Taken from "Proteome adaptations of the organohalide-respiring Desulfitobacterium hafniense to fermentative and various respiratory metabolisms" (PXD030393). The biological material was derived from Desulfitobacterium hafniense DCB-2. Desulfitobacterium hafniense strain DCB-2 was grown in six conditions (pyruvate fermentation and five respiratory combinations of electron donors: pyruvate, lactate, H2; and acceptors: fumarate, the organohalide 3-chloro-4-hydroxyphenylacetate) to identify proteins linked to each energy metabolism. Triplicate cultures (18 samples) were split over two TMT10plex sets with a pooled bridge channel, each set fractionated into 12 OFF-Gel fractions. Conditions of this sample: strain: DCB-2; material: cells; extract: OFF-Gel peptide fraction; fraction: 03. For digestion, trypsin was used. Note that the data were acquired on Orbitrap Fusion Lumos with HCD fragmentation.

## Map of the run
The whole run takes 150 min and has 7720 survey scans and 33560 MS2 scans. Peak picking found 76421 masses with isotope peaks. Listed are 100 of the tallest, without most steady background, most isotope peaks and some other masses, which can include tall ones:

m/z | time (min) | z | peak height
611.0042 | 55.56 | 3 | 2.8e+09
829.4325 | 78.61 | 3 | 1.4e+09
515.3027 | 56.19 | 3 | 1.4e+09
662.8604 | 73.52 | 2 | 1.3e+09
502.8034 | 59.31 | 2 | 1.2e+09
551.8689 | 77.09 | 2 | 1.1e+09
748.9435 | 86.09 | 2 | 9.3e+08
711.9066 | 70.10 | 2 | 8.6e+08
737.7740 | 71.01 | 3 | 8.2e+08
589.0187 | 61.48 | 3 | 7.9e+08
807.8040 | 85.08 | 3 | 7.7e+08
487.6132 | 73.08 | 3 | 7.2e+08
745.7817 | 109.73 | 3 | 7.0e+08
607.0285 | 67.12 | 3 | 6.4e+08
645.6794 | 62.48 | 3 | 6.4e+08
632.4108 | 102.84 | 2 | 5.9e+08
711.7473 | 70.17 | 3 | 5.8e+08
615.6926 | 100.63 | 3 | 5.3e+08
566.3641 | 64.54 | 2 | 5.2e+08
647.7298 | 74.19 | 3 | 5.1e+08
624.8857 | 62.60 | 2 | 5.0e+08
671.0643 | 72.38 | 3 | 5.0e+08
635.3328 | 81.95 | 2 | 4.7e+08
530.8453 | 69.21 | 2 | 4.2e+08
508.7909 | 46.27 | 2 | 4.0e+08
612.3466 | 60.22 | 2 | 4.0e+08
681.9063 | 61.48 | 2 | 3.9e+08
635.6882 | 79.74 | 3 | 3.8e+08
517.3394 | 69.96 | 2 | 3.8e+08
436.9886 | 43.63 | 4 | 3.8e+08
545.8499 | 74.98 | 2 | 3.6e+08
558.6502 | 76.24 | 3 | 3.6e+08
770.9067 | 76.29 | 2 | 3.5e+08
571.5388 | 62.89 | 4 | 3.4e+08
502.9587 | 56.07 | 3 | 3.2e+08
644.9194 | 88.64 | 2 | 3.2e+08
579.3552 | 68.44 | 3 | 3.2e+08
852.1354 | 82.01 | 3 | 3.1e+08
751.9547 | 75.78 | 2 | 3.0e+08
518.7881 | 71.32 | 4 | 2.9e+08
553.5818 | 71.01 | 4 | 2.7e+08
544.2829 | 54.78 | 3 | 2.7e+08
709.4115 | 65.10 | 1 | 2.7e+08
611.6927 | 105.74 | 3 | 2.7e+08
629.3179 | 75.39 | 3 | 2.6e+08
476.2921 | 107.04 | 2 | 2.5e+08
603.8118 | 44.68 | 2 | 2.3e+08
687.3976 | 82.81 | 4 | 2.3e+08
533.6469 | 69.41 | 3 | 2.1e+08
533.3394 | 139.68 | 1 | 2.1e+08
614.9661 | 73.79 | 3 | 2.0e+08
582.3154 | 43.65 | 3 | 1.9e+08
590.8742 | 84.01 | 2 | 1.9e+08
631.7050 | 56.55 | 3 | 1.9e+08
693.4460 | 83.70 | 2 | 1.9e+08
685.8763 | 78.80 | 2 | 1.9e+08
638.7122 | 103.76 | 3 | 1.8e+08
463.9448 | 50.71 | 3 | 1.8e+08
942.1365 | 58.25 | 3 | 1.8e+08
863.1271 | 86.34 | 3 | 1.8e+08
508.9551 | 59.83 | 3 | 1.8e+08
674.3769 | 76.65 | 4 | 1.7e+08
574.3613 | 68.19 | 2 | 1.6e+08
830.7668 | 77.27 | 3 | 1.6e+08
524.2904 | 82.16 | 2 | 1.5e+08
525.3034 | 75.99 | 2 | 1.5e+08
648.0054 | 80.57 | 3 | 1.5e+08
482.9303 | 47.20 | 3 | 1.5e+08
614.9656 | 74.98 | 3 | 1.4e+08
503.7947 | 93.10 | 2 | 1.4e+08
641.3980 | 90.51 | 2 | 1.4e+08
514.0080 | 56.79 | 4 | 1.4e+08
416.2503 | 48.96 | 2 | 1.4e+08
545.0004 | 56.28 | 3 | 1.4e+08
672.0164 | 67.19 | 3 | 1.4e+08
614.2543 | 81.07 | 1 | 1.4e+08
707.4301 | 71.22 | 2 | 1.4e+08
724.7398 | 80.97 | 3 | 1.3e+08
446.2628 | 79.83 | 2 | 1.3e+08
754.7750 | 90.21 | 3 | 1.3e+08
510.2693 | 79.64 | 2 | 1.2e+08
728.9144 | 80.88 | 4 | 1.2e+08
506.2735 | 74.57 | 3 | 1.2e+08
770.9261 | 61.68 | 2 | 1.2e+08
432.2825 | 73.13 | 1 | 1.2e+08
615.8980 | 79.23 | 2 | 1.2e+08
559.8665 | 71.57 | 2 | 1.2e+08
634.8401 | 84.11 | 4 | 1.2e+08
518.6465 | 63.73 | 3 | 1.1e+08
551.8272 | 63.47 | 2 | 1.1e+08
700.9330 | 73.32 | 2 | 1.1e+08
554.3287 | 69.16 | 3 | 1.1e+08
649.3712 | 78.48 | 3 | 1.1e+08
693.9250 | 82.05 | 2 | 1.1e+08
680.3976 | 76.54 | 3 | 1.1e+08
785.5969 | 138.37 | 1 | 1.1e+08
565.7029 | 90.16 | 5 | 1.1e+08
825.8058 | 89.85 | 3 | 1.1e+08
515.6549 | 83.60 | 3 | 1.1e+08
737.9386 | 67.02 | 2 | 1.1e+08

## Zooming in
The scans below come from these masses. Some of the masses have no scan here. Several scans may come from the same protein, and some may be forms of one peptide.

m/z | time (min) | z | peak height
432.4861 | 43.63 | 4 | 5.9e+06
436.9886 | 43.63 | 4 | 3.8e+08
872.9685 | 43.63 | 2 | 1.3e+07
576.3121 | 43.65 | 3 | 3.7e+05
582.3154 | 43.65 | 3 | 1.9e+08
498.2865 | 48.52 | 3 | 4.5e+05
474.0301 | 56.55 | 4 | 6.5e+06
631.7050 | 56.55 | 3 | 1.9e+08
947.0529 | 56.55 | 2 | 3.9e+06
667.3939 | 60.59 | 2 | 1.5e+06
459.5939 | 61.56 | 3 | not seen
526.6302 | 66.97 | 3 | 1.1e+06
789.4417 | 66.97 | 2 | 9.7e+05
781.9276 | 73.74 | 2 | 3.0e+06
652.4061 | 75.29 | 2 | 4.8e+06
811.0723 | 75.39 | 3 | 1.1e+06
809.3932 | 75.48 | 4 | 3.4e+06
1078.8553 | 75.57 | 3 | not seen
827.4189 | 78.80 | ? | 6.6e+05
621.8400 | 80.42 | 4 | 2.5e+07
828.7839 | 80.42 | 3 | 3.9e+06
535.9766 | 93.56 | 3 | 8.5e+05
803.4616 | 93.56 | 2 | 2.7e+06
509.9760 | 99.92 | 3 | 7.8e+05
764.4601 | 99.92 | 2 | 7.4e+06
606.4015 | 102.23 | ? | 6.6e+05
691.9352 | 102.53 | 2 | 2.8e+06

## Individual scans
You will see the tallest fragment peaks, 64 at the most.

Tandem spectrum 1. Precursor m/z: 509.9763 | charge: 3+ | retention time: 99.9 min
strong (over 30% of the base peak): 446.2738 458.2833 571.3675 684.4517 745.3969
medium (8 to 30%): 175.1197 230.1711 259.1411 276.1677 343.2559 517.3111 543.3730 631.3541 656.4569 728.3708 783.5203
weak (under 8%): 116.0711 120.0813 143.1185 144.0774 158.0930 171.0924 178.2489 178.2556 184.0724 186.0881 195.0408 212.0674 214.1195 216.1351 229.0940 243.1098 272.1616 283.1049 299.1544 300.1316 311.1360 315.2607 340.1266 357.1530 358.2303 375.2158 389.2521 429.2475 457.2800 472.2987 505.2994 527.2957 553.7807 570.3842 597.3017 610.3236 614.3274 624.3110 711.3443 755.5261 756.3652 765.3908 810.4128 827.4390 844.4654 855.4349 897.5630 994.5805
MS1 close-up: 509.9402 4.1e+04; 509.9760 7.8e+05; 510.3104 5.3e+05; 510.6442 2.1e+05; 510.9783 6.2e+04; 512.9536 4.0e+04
Peak labels:
158.09 y1-NH3
175.12 y1
186.09 int NA
214.12 int VN
229.09 int NN
230.17 tag ion
243.11 int NAG
259.14 y2-NH3
272.16 int GIT
276.17 y2
300.13 int NNA
315.26 a1
343.26 b1
357.15 int NNAG
389.25 y3
429.25 y4-NH3
446.27 y4
458.28 b2
517.31 y5
543.37 a3
571.37 b3
614.33 y6-NH3
631.35 y6
656.46 a4
684.45 b4
728.37 y7-NH3
745.40 y7
755.53 a5
783.52 b5
827.44 y8-NH3
844.47 y8
897.56 b6
994.58 b7-NH3
Assignment: (tmt)-IDILVNNAGITR
Confidence in the match: almost certain, 99%
Protein: 3-oxoacyl-[acyl-carrier-protein] reductase (Dhaf_3817, B8FRS3)

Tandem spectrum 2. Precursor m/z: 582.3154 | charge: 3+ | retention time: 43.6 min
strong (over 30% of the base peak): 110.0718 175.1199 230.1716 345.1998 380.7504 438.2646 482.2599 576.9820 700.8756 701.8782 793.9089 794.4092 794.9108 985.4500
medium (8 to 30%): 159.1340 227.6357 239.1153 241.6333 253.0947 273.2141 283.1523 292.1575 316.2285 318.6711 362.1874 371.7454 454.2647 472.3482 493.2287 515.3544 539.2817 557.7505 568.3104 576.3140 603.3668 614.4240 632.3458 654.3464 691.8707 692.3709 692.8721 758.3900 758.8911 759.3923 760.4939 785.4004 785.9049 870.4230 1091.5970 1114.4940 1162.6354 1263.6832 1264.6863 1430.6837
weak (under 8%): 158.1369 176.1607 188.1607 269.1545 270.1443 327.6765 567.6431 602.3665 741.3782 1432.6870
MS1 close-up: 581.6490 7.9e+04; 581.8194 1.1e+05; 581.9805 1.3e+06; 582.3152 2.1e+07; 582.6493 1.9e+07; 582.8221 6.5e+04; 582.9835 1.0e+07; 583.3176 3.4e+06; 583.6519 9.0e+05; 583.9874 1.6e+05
Peak labels:
110.07 imm(H)
175.12 y1
230.17 tag ion
239.12 int HT
241.63 b2++
283.15 b3-H2O++
292.16 b3++
316.23 y3++
318.67 b4-H2O++
327.68 b4++
345.20 b1
362.19 b5-H2O++
371.75 y4-H2O++
380.75 y4++
438.26 y5++
454.26 a2
482.26 b2
493.23 b7++
515.35 y2-NH3
557.75 b8++
576.31 p-H2O+++
614.42 y3-NH3
632.35 y9++
654.35 b4
691.87 y10-H2O++
692.37 y10-H2O++ M+1
692.87 y10-H2O++ M+2
700.88 y10++
741.38 b5
760.49 y4
870.42 b6
985.45 b7
1091.60 y7
1114.49 b8
1162.64 y8
1263.68 y9
1264.69 y9 M+1
Assignment: (tmt)-DHTASEDEVK(tmt)R
Confidence in the match: almost certain, 99%
Protein: Ribosome-recycling factor (frr, B8FRG2)

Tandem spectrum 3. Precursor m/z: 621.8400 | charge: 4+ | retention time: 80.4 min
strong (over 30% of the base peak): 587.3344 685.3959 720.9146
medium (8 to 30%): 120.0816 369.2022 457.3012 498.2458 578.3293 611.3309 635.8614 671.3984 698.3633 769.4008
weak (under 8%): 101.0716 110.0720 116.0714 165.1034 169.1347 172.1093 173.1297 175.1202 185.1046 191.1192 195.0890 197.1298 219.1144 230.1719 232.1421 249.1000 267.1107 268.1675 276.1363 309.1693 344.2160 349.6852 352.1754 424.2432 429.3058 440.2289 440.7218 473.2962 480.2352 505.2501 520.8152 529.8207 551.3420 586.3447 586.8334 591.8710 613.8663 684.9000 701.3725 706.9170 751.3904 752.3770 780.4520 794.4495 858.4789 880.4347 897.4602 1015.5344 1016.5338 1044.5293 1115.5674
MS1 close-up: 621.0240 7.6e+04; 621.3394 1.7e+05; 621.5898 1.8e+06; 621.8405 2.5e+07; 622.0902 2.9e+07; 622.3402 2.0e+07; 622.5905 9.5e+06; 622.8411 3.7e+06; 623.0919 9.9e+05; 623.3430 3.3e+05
Peak labels:
101.07 imm(Q)
110.07 imm(H)
120.08 imm(F)
169.13 int PV-CO
175.12 y1
185.10 y3++
191.12 int AF-CO
195.09 int HG
197.13 int PV
219.11 int AF
230.17 tag ion
232.14 y2
249.10 int EH-H2O
267.11 int EH
268.17 int PVA
276.14 int FQ
344.22 b1
349.69 y6++
352.18 y3-NH3
369.20 y3
429.31 a2
440.23 y8-H2O++
440.72 y8-NH3++
457.30 b2
473.30 int DK(tmt)
480.24 y4-H2O
498.25 y4
520.82 b5-H2O++
529.82 b5++
578.33 b6-H2O++
586.34 b3
587.33 b6++
611.33 y5
635.86 b7++
685.40 b8++
698.36 y6
701.37 b4
720.91 b9++
751.39 y7-H2O
752.38 y7-NH3
769.40 y7
794.45 b10++
858.48 b11++
880.43 y8-NH3
897.46 y8
1044.53 y9
1115.57 y10
Assignment: (tmt)-NLEDK(tmt)DPVAFQASLEHGR
Confidence in the match: almost certain, 99%
Protein: Glycosyl transferase family 2 (Dhaf_4180, B8FTU6)

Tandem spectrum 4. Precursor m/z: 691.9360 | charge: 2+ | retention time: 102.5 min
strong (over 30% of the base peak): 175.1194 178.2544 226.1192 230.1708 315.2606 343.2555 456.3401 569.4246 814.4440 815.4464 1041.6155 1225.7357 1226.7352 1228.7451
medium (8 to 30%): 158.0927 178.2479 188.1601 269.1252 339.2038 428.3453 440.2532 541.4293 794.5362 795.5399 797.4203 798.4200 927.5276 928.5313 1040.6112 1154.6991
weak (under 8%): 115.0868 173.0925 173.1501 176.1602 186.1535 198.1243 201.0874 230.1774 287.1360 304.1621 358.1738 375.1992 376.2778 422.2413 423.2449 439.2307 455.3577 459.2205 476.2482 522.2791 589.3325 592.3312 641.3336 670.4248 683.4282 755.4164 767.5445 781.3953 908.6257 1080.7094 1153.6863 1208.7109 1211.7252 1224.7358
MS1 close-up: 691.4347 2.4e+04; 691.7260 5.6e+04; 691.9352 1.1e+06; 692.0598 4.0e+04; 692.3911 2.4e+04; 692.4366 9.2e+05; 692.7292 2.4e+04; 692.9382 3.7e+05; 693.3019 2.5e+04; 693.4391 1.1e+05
Peak labels:
158.09 y1-NH3
175.12 y1
230.17 tag ion
287.14 y2-NH3
304.16 y2
315.26 a1
339.20 int IPQ
343.26 b1
358.17 y3-NH3
375.20 y3
428.35 a2
440.25 int PQLT
456.34 b2
459.22 y4-NH3
476.25 y4
541.43 a3
569.42 b3
589.33 y5
794.54 b5
797.42 y7-NH3
814.44 y7
927.53 y8
1040.61 y9
Assignment: (tmt)-LLIPQLTAER
Confidence in the match: almost certain, 99%
Protein: Ribosome-recycling factor (frr, B8FRG2)

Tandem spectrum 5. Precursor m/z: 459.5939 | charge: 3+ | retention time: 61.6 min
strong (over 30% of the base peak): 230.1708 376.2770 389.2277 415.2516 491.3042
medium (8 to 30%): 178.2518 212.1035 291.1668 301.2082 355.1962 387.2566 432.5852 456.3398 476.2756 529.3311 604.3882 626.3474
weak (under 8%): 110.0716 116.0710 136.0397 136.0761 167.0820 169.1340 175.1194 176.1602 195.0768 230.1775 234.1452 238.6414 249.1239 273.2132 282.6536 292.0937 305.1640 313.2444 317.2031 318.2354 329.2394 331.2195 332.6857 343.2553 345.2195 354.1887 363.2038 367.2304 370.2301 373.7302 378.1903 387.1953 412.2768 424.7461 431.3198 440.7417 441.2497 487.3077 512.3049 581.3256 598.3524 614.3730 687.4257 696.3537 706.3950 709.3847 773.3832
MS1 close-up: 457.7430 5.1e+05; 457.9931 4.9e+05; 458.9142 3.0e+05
Peak labels:
212.10 int NP
230.17 tag ion
273.21 a1
301.21 b1
376.28 y1
387.26 a2
415.25 b2
491.30 y2
512.30 b3
598.35 a4
604.39 y3
626.35 b4
687.43 y4-CH4SO
709.38 b5-CH4SO
773.38 b5
Assignment: (tmt)-ANPNM(ox)LDK(tmt)
Confidence in the match: almost certain, 99%
Protein: Ribosome-recycling factor (frr, B8FRG2)

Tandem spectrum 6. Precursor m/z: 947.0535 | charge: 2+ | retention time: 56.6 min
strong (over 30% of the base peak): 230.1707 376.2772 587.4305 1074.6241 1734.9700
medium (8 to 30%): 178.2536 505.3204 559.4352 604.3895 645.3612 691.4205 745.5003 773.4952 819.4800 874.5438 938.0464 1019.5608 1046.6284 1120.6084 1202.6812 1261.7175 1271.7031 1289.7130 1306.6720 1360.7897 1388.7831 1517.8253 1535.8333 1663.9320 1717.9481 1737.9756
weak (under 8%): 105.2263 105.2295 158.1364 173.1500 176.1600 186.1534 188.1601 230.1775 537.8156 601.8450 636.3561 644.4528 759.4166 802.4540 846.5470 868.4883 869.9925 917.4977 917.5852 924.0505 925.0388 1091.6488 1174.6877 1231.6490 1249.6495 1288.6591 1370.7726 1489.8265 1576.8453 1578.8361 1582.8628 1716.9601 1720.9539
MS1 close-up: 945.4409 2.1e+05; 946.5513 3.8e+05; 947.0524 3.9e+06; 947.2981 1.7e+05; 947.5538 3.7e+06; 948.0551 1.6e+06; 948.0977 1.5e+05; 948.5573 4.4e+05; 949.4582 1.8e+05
Peak labels:
230.17 tag ion
376.28 y1
505.32 y2
537.82 b6++
559.44 a1
587.43 b1
601.85 b7++
604.39 y3
636.36 b8-H2O++
644.45 b2
645.36 b8++
691.42 y4
745.50 a3
759.42 b10++
773.50 b3
802.45 y5-NH3
819.48 y5
846.55 a4
874.54 b4
938.05 p-H2O++
1019.56 y7
1046.63 a6
1074.62 b6
1120.61 y8
1174.69 a7
1202.68 b7
1231.65 y9-H2O
1249.65 y9
1261.72 a8
1271.70 b8-H2O
1288.66 y10-H2O
1289.71 b8
1306.67 y10
1360.79 a9
1370.77 b9-H2O
1388.78 b9
1489.83 a10
1517.83 b10
Assignment: (tmt)-K(tmt)GETAEQSVEK(tmt)
Confidence in the match: almost certain, 99%
Protein: Prokaryotic membrane lipoprotein lipid attachment site profile (Dhaf_2969, B8FYR9)

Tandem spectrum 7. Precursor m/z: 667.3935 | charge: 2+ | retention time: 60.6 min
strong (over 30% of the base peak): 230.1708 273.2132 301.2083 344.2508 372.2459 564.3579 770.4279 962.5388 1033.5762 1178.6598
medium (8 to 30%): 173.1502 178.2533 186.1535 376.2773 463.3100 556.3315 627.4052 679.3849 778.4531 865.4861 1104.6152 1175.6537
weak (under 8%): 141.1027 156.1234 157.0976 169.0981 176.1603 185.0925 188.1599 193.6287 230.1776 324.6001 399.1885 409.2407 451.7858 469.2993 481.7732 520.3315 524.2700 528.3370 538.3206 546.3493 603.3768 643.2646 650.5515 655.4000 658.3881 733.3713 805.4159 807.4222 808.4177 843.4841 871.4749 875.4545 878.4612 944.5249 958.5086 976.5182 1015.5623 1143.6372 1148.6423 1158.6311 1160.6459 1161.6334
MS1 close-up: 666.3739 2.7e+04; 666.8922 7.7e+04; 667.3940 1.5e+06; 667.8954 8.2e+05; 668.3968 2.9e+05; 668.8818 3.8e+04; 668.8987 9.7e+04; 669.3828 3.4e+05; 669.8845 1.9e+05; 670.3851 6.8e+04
Peak labels:
230.17 tag ion
273.21 a1
301.21 b1
344.25 a2
372.25 b2
376.28 y1
463.31 y2
481.77 y7++
658.39 p-H2O++
843.48 a7
871.47 b7
944.52 y7-H2O
958.51 b8
962.54 y7
1015.56 y8-H2O
1033.58 y8
Assignment: (tmt)-AADIEAASK(tmt)
Confidence in the match: more likely than not, 75%
Alternative assignments: something else (less likely, 25%)
Protein: Prokaryotic membrane lipoprotein lipid attachment site profile (Dhaf_2969, B8FYR9), if the peptide is right

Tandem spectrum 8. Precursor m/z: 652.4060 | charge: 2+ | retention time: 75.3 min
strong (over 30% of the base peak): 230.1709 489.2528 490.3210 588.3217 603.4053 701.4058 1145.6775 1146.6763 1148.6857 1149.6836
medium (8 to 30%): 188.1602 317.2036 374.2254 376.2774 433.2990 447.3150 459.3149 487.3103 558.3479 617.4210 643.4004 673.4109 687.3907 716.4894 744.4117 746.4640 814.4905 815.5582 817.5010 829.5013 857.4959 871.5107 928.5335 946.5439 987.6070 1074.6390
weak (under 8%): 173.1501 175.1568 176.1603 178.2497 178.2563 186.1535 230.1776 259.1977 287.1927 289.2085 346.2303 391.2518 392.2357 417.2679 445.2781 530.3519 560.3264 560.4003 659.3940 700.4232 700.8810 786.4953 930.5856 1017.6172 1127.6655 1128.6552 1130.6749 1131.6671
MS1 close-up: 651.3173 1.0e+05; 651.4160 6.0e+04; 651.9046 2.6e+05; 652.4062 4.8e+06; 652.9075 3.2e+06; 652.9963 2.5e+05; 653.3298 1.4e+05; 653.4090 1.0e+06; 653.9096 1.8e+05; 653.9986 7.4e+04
Peak labels:
230.17 tag ion
289.21 a1
317.20 b1
346.23 a2
374.23 b2
376.28 y1
433.30 y2
489.25 b3
490.32 y3
560.33 a4
588.32 b4
603.41 y4
643.40 p-H2O++
673.41 a5
701.41 b5
716.49 y5
786.50 a6
814.49 b6
815.56 y6
871.51 b7
928.53 b8
930.59 y7
987.61 y8
Assignment: (tmt)-SGDVIIGGK(tmt)
Confidence in the match: almost certain, 99%
Protein: 3-isopropylmalate dehydratase small subunit (leuD, B8FUA0)

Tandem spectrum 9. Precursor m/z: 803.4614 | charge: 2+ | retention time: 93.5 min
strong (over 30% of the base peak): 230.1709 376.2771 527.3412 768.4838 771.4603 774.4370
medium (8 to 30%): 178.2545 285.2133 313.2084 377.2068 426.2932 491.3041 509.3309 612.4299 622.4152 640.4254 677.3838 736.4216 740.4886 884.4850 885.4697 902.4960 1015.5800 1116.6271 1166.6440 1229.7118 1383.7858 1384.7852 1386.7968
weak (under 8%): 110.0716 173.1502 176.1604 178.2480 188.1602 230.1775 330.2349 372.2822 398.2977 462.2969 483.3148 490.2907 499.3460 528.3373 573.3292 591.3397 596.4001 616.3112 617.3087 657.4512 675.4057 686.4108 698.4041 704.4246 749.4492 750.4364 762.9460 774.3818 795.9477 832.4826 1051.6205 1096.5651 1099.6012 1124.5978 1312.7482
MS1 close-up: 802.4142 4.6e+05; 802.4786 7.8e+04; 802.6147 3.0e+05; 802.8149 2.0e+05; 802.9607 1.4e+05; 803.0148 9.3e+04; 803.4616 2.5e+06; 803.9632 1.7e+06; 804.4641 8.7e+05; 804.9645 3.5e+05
Peak labels:
230.17 tag ion
376.28 y1
377.21 b1
426.29 b2-CH4SO
462.30 a2
490.29 b2
491.30 y2
527.34 b3-CH4SO
573.33 b3-H2O
591.34 b3
640.43 b4-CH4SO
677.38 y3
686.41 b4-H2O
704.42 b4
768.48 b5-CH4SO
771.46 p-CH4SO++
774.44 y4
832.48 b5
884.49 y5-H2O
885.47 y5-NH3
902.50 y5
1015.58 y6
1051.62 b7-CH4SO
1099.60 y7-NH3
1116.63 y7
1166.64 b8-CH4SO
1229.71 y8
Assignment: (tmt)-M(ox)LTIQPWDK(tmt)
Confidence in the match: almost certain, 99%
Protein: Ribosome-recycling factor (frr, B8FRG2)

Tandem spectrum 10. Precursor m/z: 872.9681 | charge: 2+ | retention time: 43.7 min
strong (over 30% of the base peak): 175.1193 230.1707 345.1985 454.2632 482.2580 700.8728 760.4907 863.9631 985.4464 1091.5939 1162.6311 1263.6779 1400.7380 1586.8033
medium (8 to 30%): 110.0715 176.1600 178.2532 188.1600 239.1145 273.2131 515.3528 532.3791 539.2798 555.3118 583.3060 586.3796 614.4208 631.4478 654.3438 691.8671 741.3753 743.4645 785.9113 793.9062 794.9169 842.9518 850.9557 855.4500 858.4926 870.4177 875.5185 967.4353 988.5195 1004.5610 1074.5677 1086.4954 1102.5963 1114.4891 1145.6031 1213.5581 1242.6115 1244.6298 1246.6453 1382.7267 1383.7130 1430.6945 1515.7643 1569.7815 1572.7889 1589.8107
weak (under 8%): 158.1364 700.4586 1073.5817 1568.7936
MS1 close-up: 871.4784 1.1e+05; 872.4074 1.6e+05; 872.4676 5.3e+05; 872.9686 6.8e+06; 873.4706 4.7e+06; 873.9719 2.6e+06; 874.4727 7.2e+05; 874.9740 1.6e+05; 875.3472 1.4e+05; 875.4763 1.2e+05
Same neutral mass as scan 2, in a different charge state and at about the same time. Recurring here: that scan's b7, b8, y1, y4, y7, y8, y9 and y10++.
Peak labels:
110.07 imm(H)
175.12 y1
230.17 tag ion
239.11 int HT
345.20 b1
454.26 a2
482.26 b2
515.35 y2-NH3
532.38 y2
555.31 a3
583.31 b3
586.38 int EVK(tmt)
614.42 y3-NH3
631.45 y3
654.34 b4
691.87 y10-H2O++
700.87 y10++
741.38 b5
743.46 y4-NH3
760.49 y4
785.91 b10++
858.49 y5-NH3
863.96 p-H2O++
870.42 b6
875.52 y5
967.44 b7-H2O
985.45 b7
1004.56 y6
1073.58 y7-H2O
1074.57 y7-NH3
1086.50 a8
1091.59 y7
1114.49 b8
1145.60 y8-NH3
1162.63 y8
1213.56 b9
1246.65 y9-NH3
1263.68 y9
1382.73 y10-H2O
1383.71 y10-NH3
1400.74 y10
Assignment: (tmt)-DHTASEDEVK(tmt)R
Confidence in the match: almost certain, 99%
Protein: Ribosome-recycling factor (frr, B8FRG2)

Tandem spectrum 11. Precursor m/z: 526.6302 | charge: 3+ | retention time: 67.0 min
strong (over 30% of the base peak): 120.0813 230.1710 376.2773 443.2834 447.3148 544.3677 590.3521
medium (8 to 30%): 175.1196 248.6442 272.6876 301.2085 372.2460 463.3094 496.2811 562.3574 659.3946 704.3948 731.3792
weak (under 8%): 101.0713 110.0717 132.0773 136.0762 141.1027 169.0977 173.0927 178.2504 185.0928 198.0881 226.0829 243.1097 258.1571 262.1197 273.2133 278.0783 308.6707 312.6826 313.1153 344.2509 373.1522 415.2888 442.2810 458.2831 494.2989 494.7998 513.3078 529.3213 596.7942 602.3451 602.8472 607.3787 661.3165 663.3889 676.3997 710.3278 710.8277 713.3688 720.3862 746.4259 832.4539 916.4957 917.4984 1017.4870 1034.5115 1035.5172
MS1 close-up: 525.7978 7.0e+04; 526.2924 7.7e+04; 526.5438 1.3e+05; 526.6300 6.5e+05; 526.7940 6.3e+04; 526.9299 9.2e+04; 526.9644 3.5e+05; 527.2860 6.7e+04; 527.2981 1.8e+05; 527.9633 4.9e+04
Peak labels:
101.07 imm(Q)
120.08 imm(F)
141.10 int PA-CO
169.10 int PA
230.17 tag ion
243.11 int NQ
262.12 int FN
272.69 y3++
273.21 a1
301.21 b1
344.25 a2
372.25 b2
376.28 y1
415.29 a3
443.28 b3
447.31 y2
544.37 y3
562.36 a4
590.35 b4
659.39 y4
676.40 a5
704.39 b5
746.43 y5
832.45 b6
1017.49 b8-NH3
1034.51 b8
1035.52 b8 M+1
Assignment: (tmt)-AAAFNQSDPAK(tmt)
Confidence in the match: almost certain, 99%
Protein: Glycosyl transferase family 2 (Dhaf_4180, B8FTU6)

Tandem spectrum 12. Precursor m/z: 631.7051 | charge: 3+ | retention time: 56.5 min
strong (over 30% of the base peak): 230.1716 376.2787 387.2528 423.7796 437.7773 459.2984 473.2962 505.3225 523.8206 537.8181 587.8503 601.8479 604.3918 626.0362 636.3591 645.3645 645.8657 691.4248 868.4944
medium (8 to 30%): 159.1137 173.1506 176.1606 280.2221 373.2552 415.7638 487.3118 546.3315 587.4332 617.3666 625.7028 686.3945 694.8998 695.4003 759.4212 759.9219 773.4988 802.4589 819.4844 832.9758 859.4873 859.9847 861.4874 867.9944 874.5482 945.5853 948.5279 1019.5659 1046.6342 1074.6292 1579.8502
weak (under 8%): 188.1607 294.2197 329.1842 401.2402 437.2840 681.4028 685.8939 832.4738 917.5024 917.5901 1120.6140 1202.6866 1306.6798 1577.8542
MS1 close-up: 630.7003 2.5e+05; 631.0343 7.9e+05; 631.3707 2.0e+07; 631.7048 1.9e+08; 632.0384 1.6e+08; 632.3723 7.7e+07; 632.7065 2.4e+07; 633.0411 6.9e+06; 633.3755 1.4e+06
The same neutral mass as scan 6, at another charge and at about the same time. Shared peaks include scan 6's y1, y2, y3, y4, y5, y7, y8 and y10.
Peak labels:
230.17 tag ion
294.22 b1++
376.28 y1
387.25 b3++
401.24 y5-H2O++
437.78 b4++
473.30 b5++
487.31 y2-H2O
505.32 y2
537.82 b6++
587.43 b1
601.85 b7++
604.39 y3
625.70 p-H2O+++
626.04 p-NH3+++
636.36 b8-H2O++
645.36 b8++
645.87 b8++ M+1
685.89 b9-H2O++
686.39 b9-H2O++ M+1
691.42 y4
694.90 b9++
695.40 b9++ M+1
759.42 b10++
773.50 b3
802.46 y5-NH3
819.48 y5
874.55 b4
917.59 a5
945.59 b5
948.53 y6
1019.57 y7
1046.63 a6
1074.63 b6
1120.61 y8
1202.69 b7
1306.68 y10
Assignment: (tmt)-K(tmt)GETAEQSVEK(tmt)
Confidence in the match: almost certain, 99%
Protein: Prokaryotic membrane lipoprotein lipid attachment site profile (Dhaf_2969, B8FYR9)

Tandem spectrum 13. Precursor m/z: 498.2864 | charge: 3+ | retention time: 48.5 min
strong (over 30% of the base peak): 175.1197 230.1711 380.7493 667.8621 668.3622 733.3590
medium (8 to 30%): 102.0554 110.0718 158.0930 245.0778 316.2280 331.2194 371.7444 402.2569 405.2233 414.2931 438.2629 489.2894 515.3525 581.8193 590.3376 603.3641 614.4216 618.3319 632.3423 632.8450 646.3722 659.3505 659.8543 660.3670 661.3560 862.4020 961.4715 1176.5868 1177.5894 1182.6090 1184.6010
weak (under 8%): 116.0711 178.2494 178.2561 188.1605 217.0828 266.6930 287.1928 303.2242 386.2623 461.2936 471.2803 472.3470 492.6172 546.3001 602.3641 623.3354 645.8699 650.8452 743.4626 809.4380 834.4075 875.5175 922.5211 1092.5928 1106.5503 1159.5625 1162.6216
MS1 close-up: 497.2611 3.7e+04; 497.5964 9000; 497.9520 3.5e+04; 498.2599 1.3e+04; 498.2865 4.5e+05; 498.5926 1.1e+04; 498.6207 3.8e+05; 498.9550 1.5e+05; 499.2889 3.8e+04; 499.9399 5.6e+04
Compared with scan 10, the neutral mass is about 252.08 Da lighter. The peaks in common include that scan's y1, y5 and y8. Moved by the same mass: scan 10's b3 to 331.22 (b1 here), b4 to 402.26 (b2 here), b5 to 489.29 (b3 here), b6 to 618.33 (b4 here), b7 to 733.36 (b5 here).
Peak labels:
102.06 imm(E)
158.09 y1-NH3
175.12 y1
217.08 int SE
230.17 tag ion
245.08 int ED
266.69 y2++
303.22 a1
316.23 y3++
331.22 b1
371.74 y4-H2O++
380.75 y4++
402.26 b2
438.26 y5++
461.29 a3
471.28 b3-H2O
489.29 b3
515.35 y2-NH3
546.30 y7++
581.82 y8++
590.34 a4
614.42 y3-NH3
618.33 b4
733.36 b5
743.46 y4-NH3
834.41 a6
862.40 b6
875.52 y5
961.47 b7
1162.62 y8
Assignment: (tmt)-TASEDEVK(tmt)R
Confidence in the match: almost certain, 99%
Protein: Ribosome-recycling factor (frr, B8FRG2)

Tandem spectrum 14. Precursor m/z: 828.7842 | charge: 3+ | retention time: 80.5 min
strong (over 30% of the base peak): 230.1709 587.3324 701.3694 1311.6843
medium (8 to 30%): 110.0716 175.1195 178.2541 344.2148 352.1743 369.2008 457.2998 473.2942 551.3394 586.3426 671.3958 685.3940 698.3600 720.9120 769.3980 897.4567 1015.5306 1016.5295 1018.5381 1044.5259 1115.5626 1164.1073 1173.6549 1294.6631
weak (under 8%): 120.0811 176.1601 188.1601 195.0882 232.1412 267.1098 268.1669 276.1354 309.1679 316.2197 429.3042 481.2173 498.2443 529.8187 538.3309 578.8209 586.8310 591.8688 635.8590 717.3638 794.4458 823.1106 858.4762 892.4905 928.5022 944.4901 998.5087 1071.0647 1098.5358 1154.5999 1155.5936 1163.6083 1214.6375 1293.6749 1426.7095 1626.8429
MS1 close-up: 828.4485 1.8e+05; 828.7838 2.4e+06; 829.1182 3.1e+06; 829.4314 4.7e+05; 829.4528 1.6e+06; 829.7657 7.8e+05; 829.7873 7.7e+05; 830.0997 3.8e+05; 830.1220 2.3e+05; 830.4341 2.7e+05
The same neutral mass as scan 3, at another charge and at about the same time. Shared peaks include that scan's y2, y3, y4, y6, y7, y8, y9 and y10.
Peak labels:
110.07 imm(H)
120.08 imm(F)
175.12 y1
195.09 int HG
230.17 tag ion
232.14 y2
267.11 int EH
268.17 int PVA
276.14 int FQ
316.22 a1
344.21 b1
352.17 y3-NH3
369.20 y3
429.30 a2
457.30 b2
473.29 int DK(tmt)
481.22 y4-NH3
498.24 y4
529.82 b5++
578.82 b6-NH3++
586.34 b3
587.33 b6++
635.86 b7++
685.39 b8++
698.36 y6
701.37 b4
717.36 int EDK(tmt)D
720.91 b9++
769.40 y7
794.45 b10++
823.11 p-NH3+++
858.48 b11++
892.49 y14++
897.46 y8
928.50 b13-H2O++
1044.53 y9
1071.06 y17++
1098.54 y10-NH3
1115.56 y10
1173.65 b6
1214.64 y11
1293.67 y12-H2O
1294.66 y12-NH3
1311.68 y12
1426.71 y13
Assignment: (tmt)-NLEDK(tmt)DPVAFQASLEHGR
Confidence in the match: almost certain, 99%
Protein: Glycosyl transferase family 2 (Dhaf_4180, B8FTU6)

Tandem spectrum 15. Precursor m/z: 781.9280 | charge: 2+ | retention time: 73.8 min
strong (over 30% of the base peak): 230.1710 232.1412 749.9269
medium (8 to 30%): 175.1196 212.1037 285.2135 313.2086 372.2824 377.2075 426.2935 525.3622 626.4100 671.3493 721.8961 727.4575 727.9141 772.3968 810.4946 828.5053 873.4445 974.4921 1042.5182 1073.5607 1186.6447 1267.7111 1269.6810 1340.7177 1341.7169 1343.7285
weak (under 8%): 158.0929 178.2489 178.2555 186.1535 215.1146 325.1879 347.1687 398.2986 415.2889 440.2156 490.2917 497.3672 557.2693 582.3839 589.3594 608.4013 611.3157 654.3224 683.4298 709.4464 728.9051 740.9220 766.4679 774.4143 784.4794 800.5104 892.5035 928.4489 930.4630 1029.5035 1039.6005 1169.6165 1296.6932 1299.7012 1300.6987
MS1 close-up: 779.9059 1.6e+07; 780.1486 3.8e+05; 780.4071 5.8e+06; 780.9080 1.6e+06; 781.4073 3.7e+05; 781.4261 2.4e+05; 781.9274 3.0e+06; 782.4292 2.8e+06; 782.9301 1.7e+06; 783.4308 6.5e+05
Peak labels:
158.09 y1-NH3
175.12 y1
215.11 y2-NH3
230.17 tag ion
232.14 y2
325.19 int PNI
347.17 y3
377.21 b1
426.29 b2-CH4SO
440.22 int PNID
490.29 b2
525.36 b3-CH4SO
557.27 y5-NH3
589.36 b3
626.41 b4-CH4SO
654.32 y6-NH3
671.35 y6
727.46 b5-CH4SO
749.93 p-CH4SO++
772.40 y7
828.51 b6-CH4SO
873.44 y8
892.50 b6
974.49 y9
1039.60 b8-CH4SO
1073.56 y10
1169.62 y11-NH3
1186.64 y11
1267.71 b10-CH4SO
Assignment: (tmt)-M(ox)IVTTTPNIDGR
Confidence in the match: almost certain, 99%
Protein: UPF0145 protein Dhaf_3855 (Dhaf_3855, B8FS83)

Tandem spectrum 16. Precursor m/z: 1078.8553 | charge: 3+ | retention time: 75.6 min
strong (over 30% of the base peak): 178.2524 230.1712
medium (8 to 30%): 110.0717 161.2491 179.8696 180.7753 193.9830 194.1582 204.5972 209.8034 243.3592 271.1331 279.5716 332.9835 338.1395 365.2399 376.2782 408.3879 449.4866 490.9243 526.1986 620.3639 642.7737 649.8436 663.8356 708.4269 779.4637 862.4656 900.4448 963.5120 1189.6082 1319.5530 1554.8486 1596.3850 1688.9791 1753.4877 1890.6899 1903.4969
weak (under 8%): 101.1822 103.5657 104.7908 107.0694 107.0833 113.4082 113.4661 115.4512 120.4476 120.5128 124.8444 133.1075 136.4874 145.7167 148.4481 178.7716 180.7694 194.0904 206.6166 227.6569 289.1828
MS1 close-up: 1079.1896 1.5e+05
Peak labels:
110.07 imm(H)
230.17 tag ion
289.18 y3-NH3++
365.24 a1
376.28 y1
620.36 b3
663.84 b9++
708.43 y4
779.46 y5
862.47 b5
963.51 b6
1189.61 b8
Assignment: (tmt)-YLNQNTPEHLAAHC(cam)M(ox)EDADANFAK(tmt)
Confidence in the match: highly likely, 90%
Protein: 3-isopropylmalate dehydratase small subunit (leuD, B8FUA0)

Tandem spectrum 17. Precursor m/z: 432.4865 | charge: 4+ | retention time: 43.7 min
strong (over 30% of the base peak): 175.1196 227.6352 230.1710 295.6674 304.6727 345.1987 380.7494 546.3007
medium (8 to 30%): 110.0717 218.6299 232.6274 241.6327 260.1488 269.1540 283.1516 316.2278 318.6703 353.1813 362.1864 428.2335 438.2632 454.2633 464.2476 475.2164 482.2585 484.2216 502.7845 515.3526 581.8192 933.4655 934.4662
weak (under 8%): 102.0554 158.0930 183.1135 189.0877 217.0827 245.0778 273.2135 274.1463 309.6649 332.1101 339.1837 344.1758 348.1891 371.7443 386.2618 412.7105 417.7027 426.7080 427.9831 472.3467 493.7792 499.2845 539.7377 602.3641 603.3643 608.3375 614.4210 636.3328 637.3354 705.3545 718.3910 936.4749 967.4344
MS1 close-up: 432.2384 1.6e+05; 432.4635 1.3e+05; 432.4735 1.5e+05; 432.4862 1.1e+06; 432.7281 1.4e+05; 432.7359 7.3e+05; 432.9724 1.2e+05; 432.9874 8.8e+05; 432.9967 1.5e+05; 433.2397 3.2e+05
Against scan 10, the neutral mass is about 18.00 Da lighter. Recurring here: scan 10's b1, b2 and y1. Moved by the same mass: scan 10's b4 to 636.33, b7 to 967.43.
Peak labels:
102.06 imm(E)
110.07 imm(H)
158.09 y1-NH3
175.12 y1
189.09 int SE-CO
217.08 int SE
230.17 tag ion
232.63 b2-H2O++
241.63 b2++
245.08 int ED
274.15 b3-H2O++
283.15 b3++
309.66 b4-H2O++
316.23 y3++
318.67 b4++
332.11 int SED
345.20 b1
353.18 b5-H2O++
362.19 b5++
371.74 y4-H2O++
380.75 y4++
417.70 b6-H2O++
426.71 b6++
427.98 p-H2O++++
428.23 p-NH3++++
438.26 y5++
454.26 a2
464.25 b2-H2O
475.22 b7-H2O++
482.26 b2
484.22 b7++
493.78 y6-H2O++
502.78 y6++
515.35 y2-NH3
539.74 b8-H2O++
546.30 y7++
581.82 y8++
608.34 a4
614.42 y3-NH3
636.33 b4
705.35 b5-H2O
967.43 b7
Assignment: (tmt)-DHT(-h2o)ASEDEVK(tmt)R
Confidence in the match: highly likely, 85%
Alternative assignments: something else (less likely, 15%)
Protein: Ribosome-recycling factor (frr, B8FRG2)

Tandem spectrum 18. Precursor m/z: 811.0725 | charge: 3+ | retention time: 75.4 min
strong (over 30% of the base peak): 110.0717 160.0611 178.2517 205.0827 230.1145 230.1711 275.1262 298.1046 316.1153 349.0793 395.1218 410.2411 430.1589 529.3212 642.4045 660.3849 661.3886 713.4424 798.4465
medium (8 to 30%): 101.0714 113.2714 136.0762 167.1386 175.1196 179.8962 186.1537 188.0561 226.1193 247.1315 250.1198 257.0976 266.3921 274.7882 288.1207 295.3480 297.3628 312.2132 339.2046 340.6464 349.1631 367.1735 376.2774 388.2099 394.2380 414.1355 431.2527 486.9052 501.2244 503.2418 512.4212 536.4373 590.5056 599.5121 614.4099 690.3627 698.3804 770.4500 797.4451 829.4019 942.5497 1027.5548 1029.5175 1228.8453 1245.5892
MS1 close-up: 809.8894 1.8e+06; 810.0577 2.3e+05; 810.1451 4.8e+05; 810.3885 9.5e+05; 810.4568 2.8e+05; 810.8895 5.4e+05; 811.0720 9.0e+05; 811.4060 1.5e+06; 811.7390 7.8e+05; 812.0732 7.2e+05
Peak labels: no ion series assigned
Assignment: not identified

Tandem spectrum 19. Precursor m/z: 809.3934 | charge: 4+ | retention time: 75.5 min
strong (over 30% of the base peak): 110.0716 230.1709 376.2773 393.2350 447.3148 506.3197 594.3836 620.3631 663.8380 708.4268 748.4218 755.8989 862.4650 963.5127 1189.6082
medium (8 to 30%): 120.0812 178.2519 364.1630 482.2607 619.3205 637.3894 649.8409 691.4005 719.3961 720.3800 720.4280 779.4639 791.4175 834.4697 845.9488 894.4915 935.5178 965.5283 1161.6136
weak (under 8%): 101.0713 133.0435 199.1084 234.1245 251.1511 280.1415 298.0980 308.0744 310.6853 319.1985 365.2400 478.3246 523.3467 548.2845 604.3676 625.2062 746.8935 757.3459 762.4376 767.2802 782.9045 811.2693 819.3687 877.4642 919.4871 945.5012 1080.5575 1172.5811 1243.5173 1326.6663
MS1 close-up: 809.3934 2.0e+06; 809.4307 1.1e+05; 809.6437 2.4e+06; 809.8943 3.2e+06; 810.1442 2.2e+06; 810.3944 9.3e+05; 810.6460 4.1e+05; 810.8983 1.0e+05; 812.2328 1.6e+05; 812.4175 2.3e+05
The same neutral mass as scan 16, at another charge and at about the same time. Shared peaks include scan 16's b3, b5, b6, b8, b9++, y1, y4 and y5.
Peak labels:
101.07 imm(Q)
110.07 imm(H)
120.08 imm(F)
133.04 imm(C(cam))
199.11 int TP
230.17 tag ion
251.15 int HL
280.14 int AAH
298.10 int HC(cam)
308.07 int C(cam)M(ox)
364.16 int PEH
365.24 a1
376.28 y1
393.24 b1
447.31 y2
478.32 a2
506.32 b2
548.28 int PEHLA
594.38 y3
619.32 int PEHLAA
620.36 b3
663.84 b9++
691.40 y4-NH3
708.43 y4
720.38 b10++
720.43 a4
746.89 b11-H2O++
748.42 b4
755.90 b11++
757.35 b17+++
762.44 y5-NH3
779.46 y5
782.90 b12-NH3++
791.42 b12++
819.37 b19+++
834.47 a5
862.47 b5
877.46 y6-NH3
894.49 y6
935.52 a6
945.50 b6-H2O
963.51 b6
965.53 y7
1080.56 y8
1161.61 a8
1172.58 b8-NH3
1189.61 b8
1326.67 b9
Assignment: (tmt)-YLNQNTPEHLAAHC(cam)M(ox)EDADANFAK(tmt)
Confidence in the match: almost certain, 99%
Protein: 3-isopropylmalate dehydratase small subunit (leuD, B8FUA0)

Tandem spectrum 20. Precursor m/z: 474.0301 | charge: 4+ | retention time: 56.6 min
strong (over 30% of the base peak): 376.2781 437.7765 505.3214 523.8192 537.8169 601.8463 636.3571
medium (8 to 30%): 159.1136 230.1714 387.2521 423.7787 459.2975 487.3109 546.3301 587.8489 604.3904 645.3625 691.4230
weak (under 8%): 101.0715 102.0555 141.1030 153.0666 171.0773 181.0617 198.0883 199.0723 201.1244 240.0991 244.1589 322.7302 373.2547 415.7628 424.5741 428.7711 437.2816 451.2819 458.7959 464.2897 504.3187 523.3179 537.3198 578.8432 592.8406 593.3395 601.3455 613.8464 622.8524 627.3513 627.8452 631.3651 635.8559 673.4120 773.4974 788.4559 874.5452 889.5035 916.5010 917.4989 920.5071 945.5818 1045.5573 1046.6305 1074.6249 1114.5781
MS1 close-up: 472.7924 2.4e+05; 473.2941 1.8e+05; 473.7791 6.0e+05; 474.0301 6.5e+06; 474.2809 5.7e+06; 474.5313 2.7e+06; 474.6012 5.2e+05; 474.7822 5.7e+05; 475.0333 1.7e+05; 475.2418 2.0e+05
Same neutral mass as scan 6, in a different charge state and at about the same time. The peaks in common include that scan's b6, b6++, b7++, b8++, y1, y2, y3 and y4.
Peak labels:
101.07 imm(Q)
102.06 imm(E)
230.17 tag ion
244.16 y2-H2O++
322.73 b2++
376.28 y1
387.25 b3++
428.77 b4-H2O++
437.78 b4++
464.29 b5-H2O++
487.31 y2-H2O
505.32 y2
537.82 b6++
592.84 b7-H2O++
593.34 b7-H2O++ M+1
601.85 b7++
604.39 y3
636.36 b8-H2O++
645.36 b8++
673.41 y4-H2O
691.42 y4
773.50 b3
874.55 b4
945.58 b5
1046.63 a6
1074.62 b6
Assignment: (tmt)-K(tmt)GETAEQSVEK(tmt)
Confidence in the match: almost certain, 99%
Protein: Prokaryotic membrane lipoprotein lipid attachment site profile (Dhaf_2969, B8FYR9)

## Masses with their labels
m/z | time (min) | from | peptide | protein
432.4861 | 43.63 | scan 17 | (tmt)-DHT(-h2o)ASEDEVK(tmt)R | frr
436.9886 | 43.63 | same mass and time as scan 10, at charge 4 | (tmt)-DHTASEDEVK(tmt)R | frr
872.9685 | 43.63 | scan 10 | (tmt)-DHTASEDEVK(tmt)R | frr
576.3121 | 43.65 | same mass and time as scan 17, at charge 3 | (tmt)-DHT(-h2o)ASEDEVK(tmt)R | frr
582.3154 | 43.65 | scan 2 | (tmt)-DHTASEDEVK(tmt)R | frr
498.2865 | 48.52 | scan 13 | (tmt)-TASEDEVK(tmt)R | frr
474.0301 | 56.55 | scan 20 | (tmt)-K(tmt)GETAEQSVEK(tmt) | Prokaryotic membrane lipoprotein lipid attachment site profile (B8FYR9)
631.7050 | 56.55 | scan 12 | (tmt)-K(tmt)GETAEQSVEK(tmt) | Prokaryotic membrane lipoprotein lipid attachment site profile (B8FYR9)
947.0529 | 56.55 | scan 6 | (tmt)-K(tmt)GETAEQSVEK(tmt) | Prokaryotic membrane lipoprotein lipid attachment site profile (B8FYR9)
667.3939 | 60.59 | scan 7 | (tmt)-AADIEAASK(tmt) (uncertain) | Prokaryotic membrane lipoprotein lipid attachment site profile (B8FYR9), if the peptide is right
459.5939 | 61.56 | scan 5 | (tmt)-ANPNM(ox)LDK(tmt) | frr
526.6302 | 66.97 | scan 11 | (tmt)-AAAFNQSDPAK(tmt) | Glycosyl transferase family 2 (B8FTU6)
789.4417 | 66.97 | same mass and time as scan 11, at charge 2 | (tmt)-AAAFNQSDPAK(tmt) | Glycosyl transferase family 2 (B8FTU6)
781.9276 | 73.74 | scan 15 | (tmt)-M(ox)IVTTTPNIDGR | Dhaf_3855
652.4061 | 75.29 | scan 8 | (tmt)-SGDVIIGGK(tmt) | leuD
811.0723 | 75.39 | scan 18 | no label | -
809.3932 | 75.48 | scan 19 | (tmt)-YLNQNTPEHLAAHC(cam)M(ox)EDADANFAK(tmt) | leuD
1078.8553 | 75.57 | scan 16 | (tmt)-YLNQNTPEHLAAHC(cam)M(ox)EDADANFAK(tmt) | leuD
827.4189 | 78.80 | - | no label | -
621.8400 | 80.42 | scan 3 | (tmt)-NLEDK(tmt)DPVAFQASLEHGR | Glycosyl transferase family 2 (B8FTU6)
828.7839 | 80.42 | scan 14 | (tmt)-NLEDK(tmt)DPVAFQASLEHGR | Glycosyl transferase family 2 (B8FTU6)
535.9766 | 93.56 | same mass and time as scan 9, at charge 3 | (tmt)-M(ox)LTIQPWDK(tmt) | frr
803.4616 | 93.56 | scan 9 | (tmt)-M(ox)LTIQPWDK(tmt) | frr
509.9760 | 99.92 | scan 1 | (tmt)-IDILVNNAGITR | 3-oxoacyl-[acyl-carrier-protein] reductase (B8FRS3)
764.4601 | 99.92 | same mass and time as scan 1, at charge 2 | (tmt)-IDILVNNAGITR | 3-oxoacyl-[acyl-carrier-protein] reductase (B8FRS3)
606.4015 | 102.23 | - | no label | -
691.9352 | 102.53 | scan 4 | (tmt)-LLIPQLTAER | frr

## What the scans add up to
- Scans 2, 4, 5, 9, 10, 13 and 17: 5 peptides of Ribosome-recycling factor (frr, B8FRG2). These scans cover residues 32-39, 64-72, 100-109 and 145-155 of its 185 residues.
- Scans 3, 11 and 14: 2 peptides of Glycosyl transferase family 2 (Dhaf_4180, B8FTU6). These scans cover residues 183-193 and 258-275 of its 506 residues.
- Scans 8, 16 and 19: 2 peptides of 3-isopropylmalate dehydratase small subunit (leuD, B8FUA0). These scans cover residues 21-44 and 48-56 of its 162 residues.